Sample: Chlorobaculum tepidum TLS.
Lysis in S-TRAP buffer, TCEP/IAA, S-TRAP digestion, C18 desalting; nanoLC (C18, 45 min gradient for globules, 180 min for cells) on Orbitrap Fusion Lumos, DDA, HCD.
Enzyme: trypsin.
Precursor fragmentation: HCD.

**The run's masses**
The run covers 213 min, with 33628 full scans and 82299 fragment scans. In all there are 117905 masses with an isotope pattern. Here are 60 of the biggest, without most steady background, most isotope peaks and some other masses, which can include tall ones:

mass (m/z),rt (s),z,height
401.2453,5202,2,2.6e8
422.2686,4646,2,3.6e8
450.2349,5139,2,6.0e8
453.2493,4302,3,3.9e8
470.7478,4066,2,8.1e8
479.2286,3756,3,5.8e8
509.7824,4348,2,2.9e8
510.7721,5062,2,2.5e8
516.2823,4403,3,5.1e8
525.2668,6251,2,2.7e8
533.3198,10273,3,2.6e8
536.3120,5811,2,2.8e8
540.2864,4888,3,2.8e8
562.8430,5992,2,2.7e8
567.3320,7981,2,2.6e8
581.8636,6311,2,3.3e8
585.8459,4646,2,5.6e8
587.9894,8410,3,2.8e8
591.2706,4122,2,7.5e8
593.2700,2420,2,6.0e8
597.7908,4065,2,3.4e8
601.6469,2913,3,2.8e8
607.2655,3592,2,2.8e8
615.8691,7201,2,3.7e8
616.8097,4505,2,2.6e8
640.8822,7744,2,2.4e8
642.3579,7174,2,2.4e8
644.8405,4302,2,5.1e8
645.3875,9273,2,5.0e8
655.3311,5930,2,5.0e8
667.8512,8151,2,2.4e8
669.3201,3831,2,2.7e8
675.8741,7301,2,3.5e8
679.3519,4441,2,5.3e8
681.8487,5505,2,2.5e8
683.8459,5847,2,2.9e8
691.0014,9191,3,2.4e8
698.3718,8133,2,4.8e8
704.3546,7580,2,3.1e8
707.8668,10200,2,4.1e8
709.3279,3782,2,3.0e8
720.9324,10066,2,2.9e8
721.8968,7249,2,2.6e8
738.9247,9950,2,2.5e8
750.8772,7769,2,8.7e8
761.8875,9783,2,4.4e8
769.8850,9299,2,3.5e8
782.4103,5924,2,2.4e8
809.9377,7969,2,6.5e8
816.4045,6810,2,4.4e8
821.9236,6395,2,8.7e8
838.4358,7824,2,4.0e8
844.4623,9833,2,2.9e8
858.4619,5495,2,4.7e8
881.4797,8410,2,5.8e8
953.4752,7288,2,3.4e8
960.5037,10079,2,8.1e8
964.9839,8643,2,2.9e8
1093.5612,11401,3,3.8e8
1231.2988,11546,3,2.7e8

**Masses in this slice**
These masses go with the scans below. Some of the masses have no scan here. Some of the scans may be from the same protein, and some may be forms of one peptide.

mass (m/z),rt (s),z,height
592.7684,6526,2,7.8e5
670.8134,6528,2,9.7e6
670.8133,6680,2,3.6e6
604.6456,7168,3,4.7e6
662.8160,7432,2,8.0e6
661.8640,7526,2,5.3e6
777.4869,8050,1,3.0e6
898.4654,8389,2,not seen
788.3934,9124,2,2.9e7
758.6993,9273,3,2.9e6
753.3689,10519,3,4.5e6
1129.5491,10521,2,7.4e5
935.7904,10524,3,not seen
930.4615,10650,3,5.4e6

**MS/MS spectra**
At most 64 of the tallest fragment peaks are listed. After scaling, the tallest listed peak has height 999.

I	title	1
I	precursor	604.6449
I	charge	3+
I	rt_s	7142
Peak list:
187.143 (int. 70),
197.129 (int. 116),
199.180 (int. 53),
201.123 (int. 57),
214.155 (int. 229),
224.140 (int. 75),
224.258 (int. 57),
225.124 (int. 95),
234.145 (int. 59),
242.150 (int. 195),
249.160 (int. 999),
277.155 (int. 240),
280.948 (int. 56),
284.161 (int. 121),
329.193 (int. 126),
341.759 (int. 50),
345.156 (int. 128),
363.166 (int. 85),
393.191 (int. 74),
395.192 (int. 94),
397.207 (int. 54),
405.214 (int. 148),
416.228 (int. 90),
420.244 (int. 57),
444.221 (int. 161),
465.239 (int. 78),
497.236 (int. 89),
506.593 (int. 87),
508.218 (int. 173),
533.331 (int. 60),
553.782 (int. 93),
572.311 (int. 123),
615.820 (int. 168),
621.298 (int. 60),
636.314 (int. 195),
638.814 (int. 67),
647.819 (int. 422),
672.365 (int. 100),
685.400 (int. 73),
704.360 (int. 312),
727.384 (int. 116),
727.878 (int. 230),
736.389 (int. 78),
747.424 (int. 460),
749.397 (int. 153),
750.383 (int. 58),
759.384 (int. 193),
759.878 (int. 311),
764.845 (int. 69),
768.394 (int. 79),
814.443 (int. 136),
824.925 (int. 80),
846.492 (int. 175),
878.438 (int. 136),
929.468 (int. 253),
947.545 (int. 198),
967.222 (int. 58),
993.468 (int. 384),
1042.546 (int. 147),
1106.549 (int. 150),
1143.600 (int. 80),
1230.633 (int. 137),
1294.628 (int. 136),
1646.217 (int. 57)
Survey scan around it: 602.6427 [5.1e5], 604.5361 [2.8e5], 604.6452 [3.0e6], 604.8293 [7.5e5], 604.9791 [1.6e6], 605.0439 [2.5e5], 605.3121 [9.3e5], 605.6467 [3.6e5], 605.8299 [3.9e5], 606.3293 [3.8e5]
Identified fragments:
- y3 +M(+15.99)AR, 393.191
- y4 +D, 508.218
- y5 +K, 636.314
- y6 +L, 749.397
- y7 +E, 878.438
- y8 +D, 993.468
- y8²⁺, 497.236
- y9 +I, 1106.549
- y9²⁺, 553.782
- y11 +ST, 1294.628
- y11²⁺, 647.819
- y12²⁺ +L, 704.360
- y13²⁺ +Q, 768.394
- y14²⁺ +L, 824.925
- b2 +YL, 277.155
- b3 +Q, 405.214
- y3-CH4SO, 329.193
- y4-CH4SO, 444.221
- y5-CH4SO, 572.311
- y6-CH4SO, 685.400
- y7-CH4SO, 814.443
- y8-CH4SO, 929.468
- y8-CH4SO²⁺, 465.239
- y9-CH4SO, 1042.546
- y10-CH4SO, 1143.600
- y11-CH4SO, 1230.633
- y11-CH4SO²⁺, 615.820
- y11-H2O²⁺, 638.814
- y12-CH4SO²⁺, 672.365
- y13-CH4SO²⁺, 736.389
- y13-H2O²⁺, 759.384
- y13-NH3²⁺, 759.878
- a2, 249.160
- internal-LS, 201.123
- internal-LQ-CO, 214.155
- internal-LQ, 242.150
Assignment: YLQLSTIDELKDM(+15.99)AR
Confidence: 99%
Competing matches: n/a
Protein: Transketolase, N-terminal subunit (CT0963, Q8KDT1)

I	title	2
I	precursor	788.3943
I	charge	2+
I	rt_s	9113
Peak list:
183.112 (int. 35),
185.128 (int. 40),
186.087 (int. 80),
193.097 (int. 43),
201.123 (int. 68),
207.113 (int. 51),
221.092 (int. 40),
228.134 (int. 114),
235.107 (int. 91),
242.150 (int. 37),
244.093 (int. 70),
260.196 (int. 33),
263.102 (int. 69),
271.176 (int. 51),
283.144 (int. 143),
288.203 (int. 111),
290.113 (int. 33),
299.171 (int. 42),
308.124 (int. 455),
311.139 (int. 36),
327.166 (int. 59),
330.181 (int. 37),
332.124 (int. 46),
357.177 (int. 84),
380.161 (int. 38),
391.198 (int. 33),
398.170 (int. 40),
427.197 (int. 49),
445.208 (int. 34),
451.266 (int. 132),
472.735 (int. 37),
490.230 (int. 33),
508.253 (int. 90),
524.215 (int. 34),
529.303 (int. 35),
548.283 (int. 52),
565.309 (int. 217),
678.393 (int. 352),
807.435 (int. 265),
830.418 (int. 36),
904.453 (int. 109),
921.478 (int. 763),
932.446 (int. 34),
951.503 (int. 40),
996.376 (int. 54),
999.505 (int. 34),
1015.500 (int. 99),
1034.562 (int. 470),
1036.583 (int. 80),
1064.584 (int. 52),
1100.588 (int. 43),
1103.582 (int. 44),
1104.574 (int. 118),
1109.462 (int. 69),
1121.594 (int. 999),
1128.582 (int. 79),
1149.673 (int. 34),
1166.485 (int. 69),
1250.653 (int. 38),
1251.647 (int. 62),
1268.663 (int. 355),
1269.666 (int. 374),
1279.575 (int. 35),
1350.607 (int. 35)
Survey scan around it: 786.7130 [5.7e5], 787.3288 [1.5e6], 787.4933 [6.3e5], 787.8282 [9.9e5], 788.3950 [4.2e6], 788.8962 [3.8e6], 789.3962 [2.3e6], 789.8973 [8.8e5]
Identified fragments:
- y2 +LR, 288.203
- y3 +Y, 451.266
- y4 +N, 565.309
- y5 +L, 678.393
- y6 +E, 807.435
- y7 +N, 921.478
- y8 +L, 1034.562
- y9 +S, 1121.594
- y10 +F, 1268.663
- b3 +SGY, 308.124
- y2-NH3, 271.176
- y4-NH3, 548.283
- y7-NH3, 904.453
- y9-H2O, 1103.582
- y9-NH3, 1104.574
- y10-H2O, 1250.653
- y10-NH3, 1251.647
- b3-H2O, 290.113
- b5-H2O, 524.215
- internal-SL-H2O, 183.112
- internal-GY-CO, 193.097
- internal-SL, 201.123
- internal-FS-CO, 207.113
- internal-GY, 221.092
- internal-LN, 228.134
- internal-FS, 235.107
- internal-NE, 244.093
- internal-YF-CO, 283.144
- internal-YF, 311.139
- internal-LNE, 357.177
- internal-YFS-H2O, 380.161
- internal-LNY, 391.198
- internal-YFS, 398.170
- y10 M+1, 1269.666
Assignment: SGYFSLNELNYLR
Confidence: 99%
Competing matches: n/a
Protein: Transketolase, N-terminal subunit (CT0963, Q8KDT1)

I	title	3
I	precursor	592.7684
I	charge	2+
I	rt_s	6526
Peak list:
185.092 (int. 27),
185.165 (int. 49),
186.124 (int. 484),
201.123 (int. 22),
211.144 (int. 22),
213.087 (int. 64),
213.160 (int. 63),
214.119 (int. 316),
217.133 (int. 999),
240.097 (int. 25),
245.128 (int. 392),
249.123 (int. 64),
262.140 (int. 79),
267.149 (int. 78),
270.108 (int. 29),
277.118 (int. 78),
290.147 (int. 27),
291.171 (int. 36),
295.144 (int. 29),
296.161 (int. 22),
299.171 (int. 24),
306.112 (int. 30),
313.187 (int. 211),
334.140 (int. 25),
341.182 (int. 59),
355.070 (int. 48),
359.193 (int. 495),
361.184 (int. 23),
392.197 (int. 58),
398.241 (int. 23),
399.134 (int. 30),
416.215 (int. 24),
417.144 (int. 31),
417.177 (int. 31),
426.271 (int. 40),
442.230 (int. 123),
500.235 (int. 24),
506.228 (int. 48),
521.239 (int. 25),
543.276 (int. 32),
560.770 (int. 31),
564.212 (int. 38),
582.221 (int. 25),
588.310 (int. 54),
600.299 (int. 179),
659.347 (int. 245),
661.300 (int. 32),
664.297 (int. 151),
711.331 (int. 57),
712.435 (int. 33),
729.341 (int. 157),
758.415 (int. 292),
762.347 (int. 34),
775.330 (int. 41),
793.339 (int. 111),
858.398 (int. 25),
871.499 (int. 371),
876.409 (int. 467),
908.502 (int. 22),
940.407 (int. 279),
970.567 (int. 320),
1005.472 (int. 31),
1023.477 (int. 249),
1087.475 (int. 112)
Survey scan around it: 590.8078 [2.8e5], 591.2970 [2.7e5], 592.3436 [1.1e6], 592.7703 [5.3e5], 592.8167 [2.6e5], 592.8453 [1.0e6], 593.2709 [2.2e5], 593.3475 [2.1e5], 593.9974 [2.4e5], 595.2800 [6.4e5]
Identified fragments:
- y2 +DK, 262.140
- y3 +P, 359.193
- y4 +M(+15.99), 506.228
- y6 +GT, 664.297
- y7 +E, 793.339
- y8 +F, 940.407
- y9 +F, 1087.475
- b2 +PF, 245.128
- b3 +F, 392.197
- b4 +E, 521.239
- y3-H2O, 341.182
- y4-CH4SO, 442.230
- y5-CH4SO, 543.276
- y6-CH4SO, 600.299
- y7-CH4SO, 729.341
- y7-H2O, 775.330
- y8-CH4SO, 876.409
- y9-CH4SO, 1023.477
- b6-H2O, 661.300
- b7-CH4SO, 762.347
- a2, 217.133
- prec-CH4SO²⁺, 560.770
- internal-GTM(+15.99), 306.112
- internal-FEG, 334.140
Assignment: PFFEGTM(+15.99)PDK
Confidence: 99%
Competing matches: n/a
Protein: Transketolase, N-terminal subunit (CT0963, Q8KDT1)

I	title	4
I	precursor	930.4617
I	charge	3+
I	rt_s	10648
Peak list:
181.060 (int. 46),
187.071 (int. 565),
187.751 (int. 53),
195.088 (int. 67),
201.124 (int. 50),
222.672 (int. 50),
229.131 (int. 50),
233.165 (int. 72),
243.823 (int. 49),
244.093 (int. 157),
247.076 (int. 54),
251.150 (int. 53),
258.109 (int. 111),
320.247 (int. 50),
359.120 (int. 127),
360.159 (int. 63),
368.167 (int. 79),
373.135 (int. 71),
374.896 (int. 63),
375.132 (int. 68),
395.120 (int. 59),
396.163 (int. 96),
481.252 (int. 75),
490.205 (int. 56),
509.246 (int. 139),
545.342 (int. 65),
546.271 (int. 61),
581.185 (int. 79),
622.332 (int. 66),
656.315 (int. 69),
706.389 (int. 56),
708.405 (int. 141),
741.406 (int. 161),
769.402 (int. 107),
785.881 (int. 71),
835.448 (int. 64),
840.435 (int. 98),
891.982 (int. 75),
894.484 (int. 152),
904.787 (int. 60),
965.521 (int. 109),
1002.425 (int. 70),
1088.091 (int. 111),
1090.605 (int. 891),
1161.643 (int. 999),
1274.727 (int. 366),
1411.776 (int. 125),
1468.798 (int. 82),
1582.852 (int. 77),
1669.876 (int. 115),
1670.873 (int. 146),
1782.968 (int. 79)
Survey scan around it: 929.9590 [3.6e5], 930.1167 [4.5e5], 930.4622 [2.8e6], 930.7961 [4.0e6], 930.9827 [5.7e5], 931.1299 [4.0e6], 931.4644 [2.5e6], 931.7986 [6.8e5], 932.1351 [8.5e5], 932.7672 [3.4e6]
Identified fragments:
- y5, 545.342
- y6 +Y, 708.405
- y7 +W, 894.484
- y9 +PV, 1090.605
- y10 +A, 1161.643
- y11 +I, 1274.727
- y12 +H, 1411.776
- y13 +G, 1468.798
- y14 +N, 1582.852
- y15 +S, 1669.876
- y15²⁺, 835.448
- y16 +L, 1782.968
- y16²⁺, 891.982
- y17²⁺ +F, 965.521
- b2 +GE, 187.071
- b3 +A, 258.109
- b4 +D, 373.135
- y2-NH3, 229.131
- internal-GH, 195.088
- internal-LS, 201.124
- internal-DQ, 244.093
- internal-DM, 247.076
- internal-HI, 251.150
- internal-DQD, 359.120
- internal-DML, 360.159
- internal-QDM, 375.132
- internal-SNGH, 396.163
- internal-PVWY, 546.271
- y15 M+1, 1670.873
Assignment: GEADQDMLFLSNGHIAPVWYSVLAR
Confidence: 99%
Competing matches: n/a
Protein: Transketolase, N-terminal subunit (CT0963, Q8KDT1)

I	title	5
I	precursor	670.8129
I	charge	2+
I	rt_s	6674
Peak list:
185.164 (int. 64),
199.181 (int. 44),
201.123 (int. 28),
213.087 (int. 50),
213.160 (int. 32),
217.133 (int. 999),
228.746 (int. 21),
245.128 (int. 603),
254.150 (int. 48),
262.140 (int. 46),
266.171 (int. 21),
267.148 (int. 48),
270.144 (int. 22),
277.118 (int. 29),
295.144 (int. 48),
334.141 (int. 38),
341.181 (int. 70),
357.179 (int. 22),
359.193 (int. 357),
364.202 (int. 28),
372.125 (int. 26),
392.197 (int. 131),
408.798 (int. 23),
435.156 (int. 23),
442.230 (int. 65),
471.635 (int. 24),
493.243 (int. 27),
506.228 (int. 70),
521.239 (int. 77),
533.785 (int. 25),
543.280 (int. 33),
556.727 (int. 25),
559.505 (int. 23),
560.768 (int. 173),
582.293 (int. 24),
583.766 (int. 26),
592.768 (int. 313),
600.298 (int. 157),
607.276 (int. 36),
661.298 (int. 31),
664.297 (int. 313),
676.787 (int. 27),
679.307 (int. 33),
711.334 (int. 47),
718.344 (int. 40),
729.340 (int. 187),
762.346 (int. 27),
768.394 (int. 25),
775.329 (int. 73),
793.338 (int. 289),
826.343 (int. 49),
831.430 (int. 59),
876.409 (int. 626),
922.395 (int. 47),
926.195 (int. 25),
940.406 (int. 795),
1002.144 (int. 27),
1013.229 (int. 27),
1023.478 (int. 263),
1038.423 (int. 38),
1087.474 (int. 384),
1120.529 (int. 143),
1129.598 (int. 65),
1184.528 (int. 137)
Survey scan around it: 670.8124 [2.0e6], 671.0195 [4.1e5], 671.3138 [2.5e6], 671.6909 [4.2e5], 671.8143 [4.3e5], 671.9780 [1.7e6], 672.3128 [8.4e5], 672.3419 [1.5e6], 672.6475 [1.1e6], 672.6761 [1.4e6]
Relative to scan 3, this peptide measures about 156.09 Da heavier. The peaks in common include that scan's y2, y3, y4, y6, y7, y8 and y9.
Identified fragments:
- y2 +DK, 262.140
- y3 +P, 359.193
- y4 +M(+15.99), 506.228
- y5 +T, 607.276
- y6 +G, 664.297
- y7 +E, 793.338
- y8 +F, 940.406
- y9 +F, 1087.474
- y10 +P, 1184.528
- y10²⁺, 592.768
- b3 +GVP, 254.150
- y3-H2O, 341.181
- y4-CH4SO, 442.230
- y5-CH4SO, 543.280
- y6-CH4SO, 600.298
- y7-CH4SO, 729.340
- y7-H2O, 775.329
- y8-CH4SO, 876.409
- y8-H2O, 922.395
- y9-CH4SO, 1023.478
- y10-CH4SO, 1120.529
- y10-CH4SO²⁺, 560.768
- y10-H2O²⁺, 583.766
- internal-FEG, 334.141
- internal-PFF, 392.197
- internal-EGTM(+15.99), 435.156
- internal-PFFE, 521.239
- internal-PFFEGT, 679.307
Assignment: GVPFFEGTM(+15.99)PDK
Confidence: 99%
Competing matches: n/a
Protein: Transketolase, N-terminal subunit (CT0963, Q8KDT1)

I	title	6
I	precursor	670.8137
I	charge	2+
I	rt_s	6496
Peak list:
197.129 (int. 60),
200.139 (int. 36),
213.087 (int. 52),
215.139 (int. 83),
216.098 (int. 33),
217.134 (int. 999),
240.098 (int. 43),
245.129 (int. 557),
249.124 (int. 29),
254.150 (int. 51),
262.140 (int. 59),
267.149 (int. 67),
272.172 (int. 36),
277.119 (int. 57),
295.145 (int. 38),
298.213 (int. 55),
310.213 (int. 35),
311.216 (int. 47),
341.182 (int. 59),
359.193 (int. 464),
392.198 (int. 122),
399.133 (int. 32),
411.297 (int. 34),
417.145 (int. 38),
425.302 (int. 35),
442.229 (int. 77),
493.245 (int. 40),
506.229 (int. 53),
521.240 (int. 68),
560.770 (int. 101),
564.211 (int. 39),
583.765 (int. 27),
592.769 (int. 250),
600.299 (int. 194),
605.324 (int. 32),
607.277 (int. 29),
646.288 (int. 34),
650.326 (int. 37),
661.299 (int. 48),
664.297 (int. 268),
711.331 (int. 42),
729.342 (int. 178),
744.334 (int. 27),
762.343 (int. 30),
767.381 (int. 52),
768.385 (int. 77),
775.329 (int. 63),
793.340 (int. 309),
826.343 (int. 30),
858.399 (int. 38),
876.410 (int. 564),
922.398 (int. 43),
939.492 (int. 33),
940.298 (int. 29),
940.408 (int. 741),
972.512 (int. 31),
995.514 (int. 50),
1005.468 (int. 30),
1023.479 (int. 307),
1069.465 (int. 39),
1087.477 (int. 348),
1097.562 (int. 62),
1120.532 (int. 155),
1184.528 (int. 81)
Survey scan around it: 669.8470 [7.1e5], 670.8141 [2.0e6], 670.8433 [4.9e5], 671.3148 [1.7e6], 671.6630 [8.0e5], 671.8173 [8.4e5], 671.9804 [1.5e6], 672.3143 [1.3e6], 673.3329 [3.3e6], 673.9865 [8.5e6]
Same precursor as scan 5, but 3 min earlier. The peaks in common include scan 5's y4, y5, y6, y7, y8, y9, y10 and y10²⁺.
Identified fragments:
- y2 +DK, 262.140
- y3 +P, 359.193
- y4 +M(+15.99), 506.229
- y5 +T, 607.277
- y6 +G, 664.297
- y7 +E, 793.340
- y8 +F, 940.408
- y9 +F, 1087.477
- y10 +P, 1184.528
- y10²⁺, 592.769
- b3 +GVP, 254.150
- y3-H2O, 341.182
- y4-CH4SO, 442.229
- y6-CH4SO, 600.299
- y6-H2O, 646.288
- y7-CH4SO, 729.342
- y7-H2O, 775.329
- y8-CH4SO, 876.410
- y8-H2O, 922.398
- y9-CH4SO, 1023.479
- y9-H2O, 1069.465
- y10-CH4SO, 1120.532
- y10-CH4SO²⁺, 560.770
- y10-H2O²⁺, 583.765
- internal-PFF, 392.198
- internal-PFFE, 521.240
Assignment: GVPFFEGTM(+15.99)PDK
Confidence: 99%
Competing matches: n/a
Protein: Transketolase, N-terminal subunit (CT0963, Q8KDT1)

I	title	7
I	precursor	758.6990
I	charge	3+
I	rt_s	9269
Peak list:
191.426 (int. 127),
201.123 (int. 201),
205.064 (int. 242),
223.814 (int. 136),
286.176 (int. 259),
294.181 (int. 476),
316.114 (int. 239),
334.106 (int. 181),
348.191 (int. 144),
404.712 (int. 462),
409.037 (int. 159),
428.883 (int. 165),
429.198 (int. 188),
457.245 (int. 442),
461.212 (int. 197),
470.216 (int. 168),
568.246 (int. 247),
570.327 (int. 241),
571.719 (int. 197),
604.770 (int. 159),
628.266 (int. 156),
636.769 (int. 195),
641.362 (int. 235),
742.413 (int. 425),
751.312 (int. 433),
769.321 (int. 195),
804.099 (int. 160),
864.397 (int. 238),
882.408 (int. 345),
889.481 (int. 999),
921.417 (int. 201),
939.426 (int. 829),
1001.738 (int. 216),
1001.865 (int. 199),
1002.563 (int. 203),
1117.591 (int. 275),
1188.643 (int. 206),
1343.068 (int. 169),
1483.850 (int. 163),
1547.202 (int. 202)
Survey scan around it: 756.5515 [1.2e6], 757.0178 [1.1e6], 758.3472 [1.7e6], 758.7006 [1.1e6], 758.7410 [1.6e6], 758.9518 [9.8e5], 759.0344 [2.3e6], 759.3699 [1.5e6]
Identified fragments:
- y2 +FK, 294.181
- y3 +Y, 457.245
- y4 +L, 570.327
- y5 +A, 641.362
- y6 +T, 742.413
- y7 +F, 889.481
- y8 +I, 1002.563
- y9 +D, 1117.591
- y10 +A, 1188.643
- b6, 568.246
- b9 +GGS, 769.321
- b10 +L, 882.408
- b11 +G, 939.426
- b11²⁺, 470.216
- b14²⁺ +M(+15.99)AD, 636.769
- b9-H2O, 751.312
- b10-H2O, 864.397
- b11-H2O, 921.417
- b11-H2O²⁺, 461.212
- internal-SL, 201.123
- internal-GM(+15.99), 205.064
- internal-TAL, 286.176
- internal-M(+15.99)AD, 334.106
- internal-ALY, 348.191
Assignment: ANSGHTGGSLGM(+15.99)ADIFTALYFK
Confidence: 99%
Competing matches: n/a
Protein: Transketolase, N-terminal subunit (CT0963, Q8KDT1)

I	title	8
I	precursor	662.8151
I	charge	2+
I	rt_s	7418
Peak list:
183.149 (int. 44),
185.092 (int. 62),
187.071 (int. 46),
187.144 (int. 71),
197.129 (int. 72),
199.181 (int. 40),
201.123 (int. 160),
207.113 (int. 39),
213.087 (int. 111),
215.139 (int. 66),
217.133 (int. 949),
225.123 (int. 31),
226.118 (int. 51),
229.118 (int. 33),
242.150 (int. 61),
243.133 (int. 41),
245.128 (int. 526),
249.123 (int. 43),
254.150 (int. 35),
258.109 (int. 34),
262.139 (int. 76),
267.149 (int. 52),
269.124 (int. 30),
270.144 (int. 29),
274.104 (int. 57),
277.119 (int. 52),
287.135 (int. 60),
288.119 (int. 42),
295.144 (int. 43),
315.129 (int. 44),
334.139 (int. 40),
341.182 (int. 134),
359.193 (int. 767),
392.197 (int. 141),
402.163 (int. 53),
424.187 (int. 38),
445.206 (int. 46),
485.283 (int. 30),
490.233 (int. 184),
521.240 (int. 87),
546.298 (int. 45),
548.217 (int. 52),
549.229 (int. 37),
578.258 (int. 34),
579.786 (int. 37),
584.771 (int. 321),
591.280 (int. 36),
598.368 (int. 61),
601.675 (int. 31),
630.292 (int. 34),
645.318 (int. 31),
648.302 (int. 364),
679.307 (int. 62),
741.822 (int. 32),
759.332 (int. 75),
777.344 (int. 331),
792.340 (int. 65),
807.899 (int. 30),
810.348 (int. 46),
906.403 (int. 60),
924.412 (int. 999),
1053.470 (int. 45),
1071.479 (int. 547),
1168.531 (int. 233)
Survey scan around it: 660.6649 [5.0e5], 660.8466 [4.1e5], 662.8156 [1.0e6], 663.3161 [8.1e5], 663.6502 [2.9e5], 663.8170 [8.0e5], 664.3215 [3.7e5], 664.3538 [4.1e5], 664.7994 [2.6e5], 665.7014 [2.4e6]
Against scan 5, this peptide measures about 16.00 Da lighter. The peaks in common include scan 5's b3, y2 and y3. Moved by the same mass: scan 5's y4 to 490.233, y5 to 591.280, y6 to 648.302, y7 to 777.344, y8 to 924.412.
Identified fragments:
- y2 +DK, 262.139
- y3 +P, 359.193
- y4 +M, 490.233
- y5 +T, 591.280
- y6 +G, 648.302
- y7 +E, 777.344
- y8 +F, 924.412
- y9 +F, 1071.479
- y10 +P, 1168.531
- y10²⁺, 584.771
- b3 +GVP, 254.150
- y3-H2O, 341.182
- y6-H2O, 630.292
- y7-H2O, 759.332
- y8-H2O, 906.403
- y9-H2O, 1053.470
- internal-PD-CO, 185.092
- internal-EG, 187.071
- internal-VP, 197.129
- internal-PD, 213.087
- internal-PF-CO, 217.133
- internal-PF, 245.128
- internal-FE-CO, 249.123
- internal-FF-CO, 267.149
- internal-FE, 277.119
- internal-EGT, 288.119
- internal-FF, 295.144
- internal-FEG, 334.139
- internal-PFF, 392.197
- internal-FFE, 424.187
- internal-PFFE, 521.240
- internal-PFFEG, 578.258
- internal-PFFEGT, 679.307
Assignment: GVPFFEGTMPDK
Confidence: 99%
Competing matches: n/a
Protein: Transketolase, N-terminal subunit (CT0963, Q8KDT1)

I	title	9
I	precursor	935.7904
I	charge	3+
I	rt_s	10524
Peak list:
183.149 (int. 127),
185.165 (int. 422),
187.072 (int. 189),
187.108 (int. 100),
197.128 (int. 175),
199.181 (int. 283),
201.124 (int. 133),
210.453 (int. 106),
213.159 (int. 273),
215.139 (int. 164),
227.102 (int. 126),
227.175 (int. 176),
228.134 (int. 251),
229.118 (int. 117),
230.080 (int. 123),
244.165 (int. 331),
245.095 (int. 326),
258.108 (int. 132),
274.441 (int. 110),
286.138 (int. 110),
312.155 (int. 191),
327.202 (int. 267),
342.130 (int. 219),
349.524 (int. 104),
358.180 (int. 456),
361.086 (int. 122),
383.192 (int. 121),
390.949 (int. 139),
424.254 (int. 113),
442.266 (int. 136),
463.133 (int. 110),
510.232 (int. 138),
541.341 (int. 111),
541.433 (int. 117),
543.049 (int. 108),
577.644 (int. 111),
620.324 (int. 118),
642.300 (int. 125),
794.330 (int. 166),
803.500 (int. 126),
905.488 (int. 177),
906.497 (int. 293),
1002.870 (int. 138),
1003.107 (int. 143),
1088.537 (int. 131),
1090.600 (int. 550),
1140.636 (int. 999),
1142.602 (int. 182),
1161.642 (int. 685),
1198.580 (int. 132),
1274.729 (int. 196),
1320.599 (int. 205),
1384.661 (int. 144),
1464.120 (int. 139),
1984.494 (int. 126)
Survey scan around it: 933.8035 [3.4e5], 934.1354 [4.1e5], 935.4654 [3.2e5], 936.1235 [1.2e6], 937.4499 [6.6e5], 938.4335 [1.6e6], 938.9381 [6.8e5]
Against scan 4, the neutral mass is about 15.99 Da heavier. Shared peaks include that scan's b2, b3, y9, y10 and y11.
Identified fragments:
- y9, 1090.600
- y10 +A, 1161.642
- y11 +I, 1274.729
- b2 +GE, 187.072
- b3 +A, 258.108
Assignment: GEADQDM(+15.99)LFLSNGHIAPVWYSVLAR
Confidence: 60%
Competing matches: anything else (40%)
Protein: Transketolase, N-terminal subunit (CT0963, Q8KDT1), if the peptide is right

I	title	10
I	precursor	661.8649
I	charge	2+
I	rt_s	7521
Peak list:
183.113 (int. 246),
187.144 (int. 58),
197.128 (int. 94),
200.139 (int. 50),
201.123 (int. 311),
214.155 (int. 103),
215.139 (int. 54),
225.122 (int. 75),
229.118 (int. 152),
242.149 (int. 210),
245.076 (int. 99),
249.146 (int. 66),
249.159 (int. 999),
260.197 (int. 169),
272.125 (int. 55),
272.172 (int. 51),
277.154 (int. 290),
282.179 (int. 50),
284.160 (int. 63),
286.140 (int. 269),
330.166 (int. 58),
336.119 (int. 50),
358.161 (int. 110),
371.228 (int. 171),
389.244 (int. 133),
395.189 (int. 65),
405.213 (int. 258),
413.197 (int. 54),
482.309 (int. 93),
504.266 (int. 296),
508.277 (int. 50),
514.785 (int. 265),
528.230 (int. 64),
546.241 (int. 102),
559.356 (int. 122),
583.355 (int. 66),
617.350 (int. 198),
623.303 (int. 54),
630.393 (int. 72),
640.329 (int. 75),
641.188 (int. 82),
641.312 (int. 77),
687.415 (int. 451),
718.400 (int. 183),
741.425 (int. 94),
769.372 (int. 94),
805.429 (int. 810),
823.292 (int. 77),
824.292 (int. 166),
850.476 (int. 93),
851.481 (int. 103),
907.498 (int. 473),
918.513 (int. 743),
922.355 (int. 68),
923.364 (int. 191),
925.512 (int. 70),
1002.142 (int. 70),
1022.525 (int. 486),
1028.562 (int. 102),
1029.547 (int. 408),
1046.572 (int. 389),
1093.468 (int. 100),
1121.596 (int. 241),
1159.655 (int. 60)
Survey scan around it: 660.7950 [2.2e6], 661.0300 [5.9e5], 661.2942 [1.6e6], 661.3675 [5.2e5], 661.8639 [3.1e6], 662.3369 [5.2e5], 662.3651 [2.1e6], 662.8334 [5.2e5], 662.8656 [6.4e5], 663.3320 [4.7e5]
Against scan 1, the neutral mass is about 489.20 Da lighter. Recurring here: scan 1's b2 and b3. Shifted by that mass: that scan's y6 to 260.197 (y2 here), y7 to 389.244 (y3 here), y8 to 504.266 (y4 here), y9 to 617.350 (y5 here), y11 to 805.429 (y7 here).
Identified fragments:
- y2 +LK, 260.197
- y3 +E, 389.244
- y4 +D, 504.266
- y5 +I, 617.350
- y6 +T, 718.400
- y7 +S, 805.429
- y8 +L, 918.513
- y9 +Q, 1046.572
- y10 +L, 1159.655
- b2 +YL, 277.154
- b3 +Q, 405.213
- y3-H2O, 371.228
- y9-H2O, 1028.562
- y9-NH3, 1029.547
- y9-H2O²⁺, 514.785
- a2, 249.159
- internal-LS-H2O, 183.113
- internal-TI-CO, 187.144
- internal-TI-H2O, 197.128
- internal-LS, 201.123
- internal-LQ-CO, 214.155
- internal-TI, 215.139
- internal-ID, 229.118
- internal-LQ, 242.149
- internal-DE, 245.076
- internal-TID, 330.166
- internal-IDE, 358.161
Assignment: YLQLSTIDELK
Confidence: 99%
Competing matches: n/a
Protein: Transketolase, N-terminal subunit (CT0963, Q8KDT1)

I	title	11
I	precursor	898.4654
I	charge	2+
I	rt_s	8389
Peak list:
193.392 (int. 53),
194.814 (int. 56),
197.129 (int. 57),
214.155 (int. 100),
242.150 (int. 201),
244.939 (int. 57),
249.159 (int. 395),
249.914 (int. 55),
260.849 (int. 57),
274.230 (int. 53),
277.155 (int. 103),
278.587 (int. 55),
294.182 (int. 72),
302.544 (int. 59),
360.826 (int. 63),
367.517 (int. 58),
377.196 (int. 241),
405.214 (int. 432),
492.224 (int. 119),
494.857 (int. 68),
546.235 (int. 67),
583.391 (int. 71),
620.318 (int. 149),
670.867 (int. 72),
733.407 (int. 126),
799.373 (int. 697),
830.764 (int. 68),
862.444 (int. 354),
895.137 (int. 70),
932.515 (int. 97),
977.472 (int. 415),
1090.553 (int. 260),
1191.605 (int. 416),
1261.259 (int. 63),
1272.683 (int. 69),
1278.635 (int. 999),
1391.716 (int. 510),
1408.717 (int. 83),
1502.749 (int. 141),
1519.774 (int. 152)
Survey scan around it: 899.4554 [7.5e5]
Compared with scan 1, this peptide measures about 16.00 Da lighter. The peaks in common include that scan's b2 and b3. Moved by the same mass: scan 1's y3 to 377.196, y4 to 492.224, y5 to 620.318, y6 to 733.407, y7 to 862.444.
Identified fragments:
- y3 +MAR, 377.196
- y4 +D, 492.224
- y5 +K, 620.318
- y6 +L, 733.407
- y7 +E, 862.444
- y8 +D, 977.472
- y9 +I, 1090.553
- y10 +T, 1191.605
- y11 +S, 1278.635
- y12 +L, 1391.716
- y13 +Q, 1519.774
- b2 +YL, 277.155
- b3 +Q, 405.214
- y13-NH3, 1502.749
- a2, 249.159
- internal-LQ-CO, 214.155
- internal-LQ, 242.150
Assignment: YLQLSTIDELKDMAR
Confidence: 99%
Competing matches: n/a
Protein: Transketolase, N-terminal subunit (CT0963, Q8KDT1)

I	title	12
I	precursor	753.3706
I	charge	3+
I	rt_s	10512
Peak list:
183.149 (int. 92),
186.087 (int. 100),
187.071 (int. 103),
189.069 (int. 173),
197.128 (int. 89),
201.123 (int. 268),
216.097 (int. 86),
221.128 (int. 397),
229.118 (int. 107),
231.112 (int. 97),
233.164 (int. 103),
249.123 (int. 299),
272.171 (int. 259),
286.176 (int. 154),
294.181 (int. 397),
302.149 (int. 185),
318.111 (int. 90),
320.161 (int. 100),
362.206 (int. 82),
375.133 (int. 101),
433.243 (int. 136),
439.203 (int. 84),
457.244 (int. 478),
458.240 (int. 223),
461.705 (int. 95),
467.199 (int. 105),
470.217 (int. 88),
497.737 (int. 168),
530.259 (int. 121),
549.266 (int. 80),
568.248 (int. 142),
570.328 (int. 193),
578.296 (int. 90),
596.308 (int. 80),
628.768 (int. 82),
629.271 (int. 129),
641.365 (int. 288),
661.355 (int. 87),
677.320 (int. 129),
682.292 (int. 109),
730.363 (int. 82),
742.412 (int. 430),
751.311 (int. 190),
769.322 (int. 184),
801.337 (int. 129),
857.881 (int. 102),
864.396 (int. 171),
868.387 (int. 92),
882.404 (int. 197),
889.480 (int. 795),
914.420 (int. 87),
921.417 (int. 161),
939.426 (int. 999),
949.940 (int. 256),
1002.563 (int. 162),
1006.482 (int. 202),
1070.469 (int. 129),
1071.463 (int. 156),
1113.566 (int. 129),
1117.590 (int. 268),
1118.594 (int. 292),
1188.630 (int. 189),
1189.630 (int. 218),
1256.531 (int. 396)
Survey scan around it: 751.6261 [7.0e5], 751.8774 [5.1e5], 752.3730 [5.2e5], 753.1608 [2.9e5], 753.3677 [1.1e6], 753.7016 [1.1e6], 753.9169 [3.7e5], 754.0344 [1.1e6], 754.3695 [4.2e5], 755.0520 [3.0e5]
Relative to scan 7, the neutral mass is about 15.99 Da lighter. Shared peaks include that scan's y3, y4, y5, y6, y7, y8, y9 and y10. Shifted by that mass, divided by the ion's charge: that scan's b14²⁺ to 628.768.
Identified fragments:
- y2 +FK, 294.181
- y3 +Y, 457.244
- y4 +L, 570.328
- y5 +A, 641.365
- y6 +T, 742.412
- y7 +F, 889.480
- y8 +I, 1002.563
- y9 +D, 1117.590
- y10 +A, 1188.630
- b2 +AN, 186.087
- b5 +SGH, 467.199
- b6 +T, 568.248
- b8 +GG, 682.292
- b9 +S, 769.322
- b10 +L, 882.404
- b11 +G, 939.426
- b11²⁺, 470.217
- b12 +M, 1070.469
- b14 +AD, 1256.531
- b14²⁺, 628.768
- b9-H2O, 751.311
- b10-H2O, 864.396
- b11-H2O, 921.417
- b11-NH3²⁺, 461.705
- a5, 439.203
- internal-AD, 187.071
- internal-GM, 189.069
- internal-SL, 201.123
- internal-TGG, 216.097
- internal-FT-CO, 221.128
- internal-DI, 229.118
- internal-FT-H2O, 231.112
- internal-FT, 249.123
- internal-TAL, 286.176
- internal-FTA-H2O, 302.149
- internal-MAD, 318.111
- internal-FTA, 320.161
- internal-IFT, 362.206
- internal-GMAD, 375.133
- internal-IFTA, 433.243
- b12 M+1, 1071.463
- y9 M+1, 1118.594
- y10 M+1, 1189.630
Assignment: ANSGHTGGSLGMADIFTALYFK
Confidence: 99%
Competing matches: n/a
Protein: Transketolase, N-terminal subunit (CT0963, Q8KDT1)

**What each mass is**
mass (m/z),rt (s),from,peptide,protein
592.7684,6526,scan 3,PFFEGTM(+15.99)PDK,"Transketolase, N-terminal subunit (Q8KDT1)"
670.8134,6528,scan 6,GVPFFEGTM(+15.99)PDK,"Transketolase, N-terminal subunit (Q8KDT1)"
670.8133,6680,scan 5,GVPFFEGTM(+15.99)PDK,"Transketolase, N-terminal subunit (Q8KDT1)"
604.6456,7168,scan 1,YLQLSTIDELKDM(+15.99)AR,"Transketolase, N-terminal subunit (Q8KDT1)"
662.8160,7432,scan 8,GVPFFEGTMPDK,"Transketolase, N-terminal subunit (Q8KDT1)"
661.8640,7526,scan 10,YLQLSTIDELK,"Transketolase, N-terminal subunit (Q8KDT1)"
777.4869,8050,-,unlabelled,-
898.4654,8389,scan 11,YLQLSTIDELKDMAR,"Transketolase, N-terminal subunit (Q8KDT1)"
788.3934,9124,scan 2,SGYFSLNELNYLR,"Transketolase, N-terminal subunit (Q8KDT1)"
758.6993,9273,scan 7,ANSGHTGGSLGM(+15.99)ADIFTALYFK,"Transketolase, N-terminal subunit (Q8KDT1)"
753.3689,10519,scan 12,ANSGHTGGSLGMADIFTALYFK,"Transketolase, N-terminal subunit (Q8KDT1)"
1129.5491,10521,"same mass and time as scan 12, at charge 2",ANSGHTGGSLGMADIFTALYFK,"Transketolase, N-terminal subunit (Q8KDT1)"
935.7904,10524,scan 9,GEADQDM(+15.99)LFLSNGHIAPVWYSVLAR (uncertain),"Transketolase, N-terminal subunit (Q8KDT1), if the peptide is right"
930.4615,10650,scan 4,GEADQDMLFLSNGHIAPVWYSVLAR,"Transketolase, N-terminal subunit (Q8KDT1)"

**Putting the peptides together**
- Scans 1, 2, 3, 4, 5, 6, 7, 8, 10, 11 and 12: 7 peptides of Transketolase, N-terminal subunit (CT0963, Q8KDT1). These scans cover residues 16-30, 43-64, 75-112 and 264-275 of its 303 residues. Scan 9 may belong here too.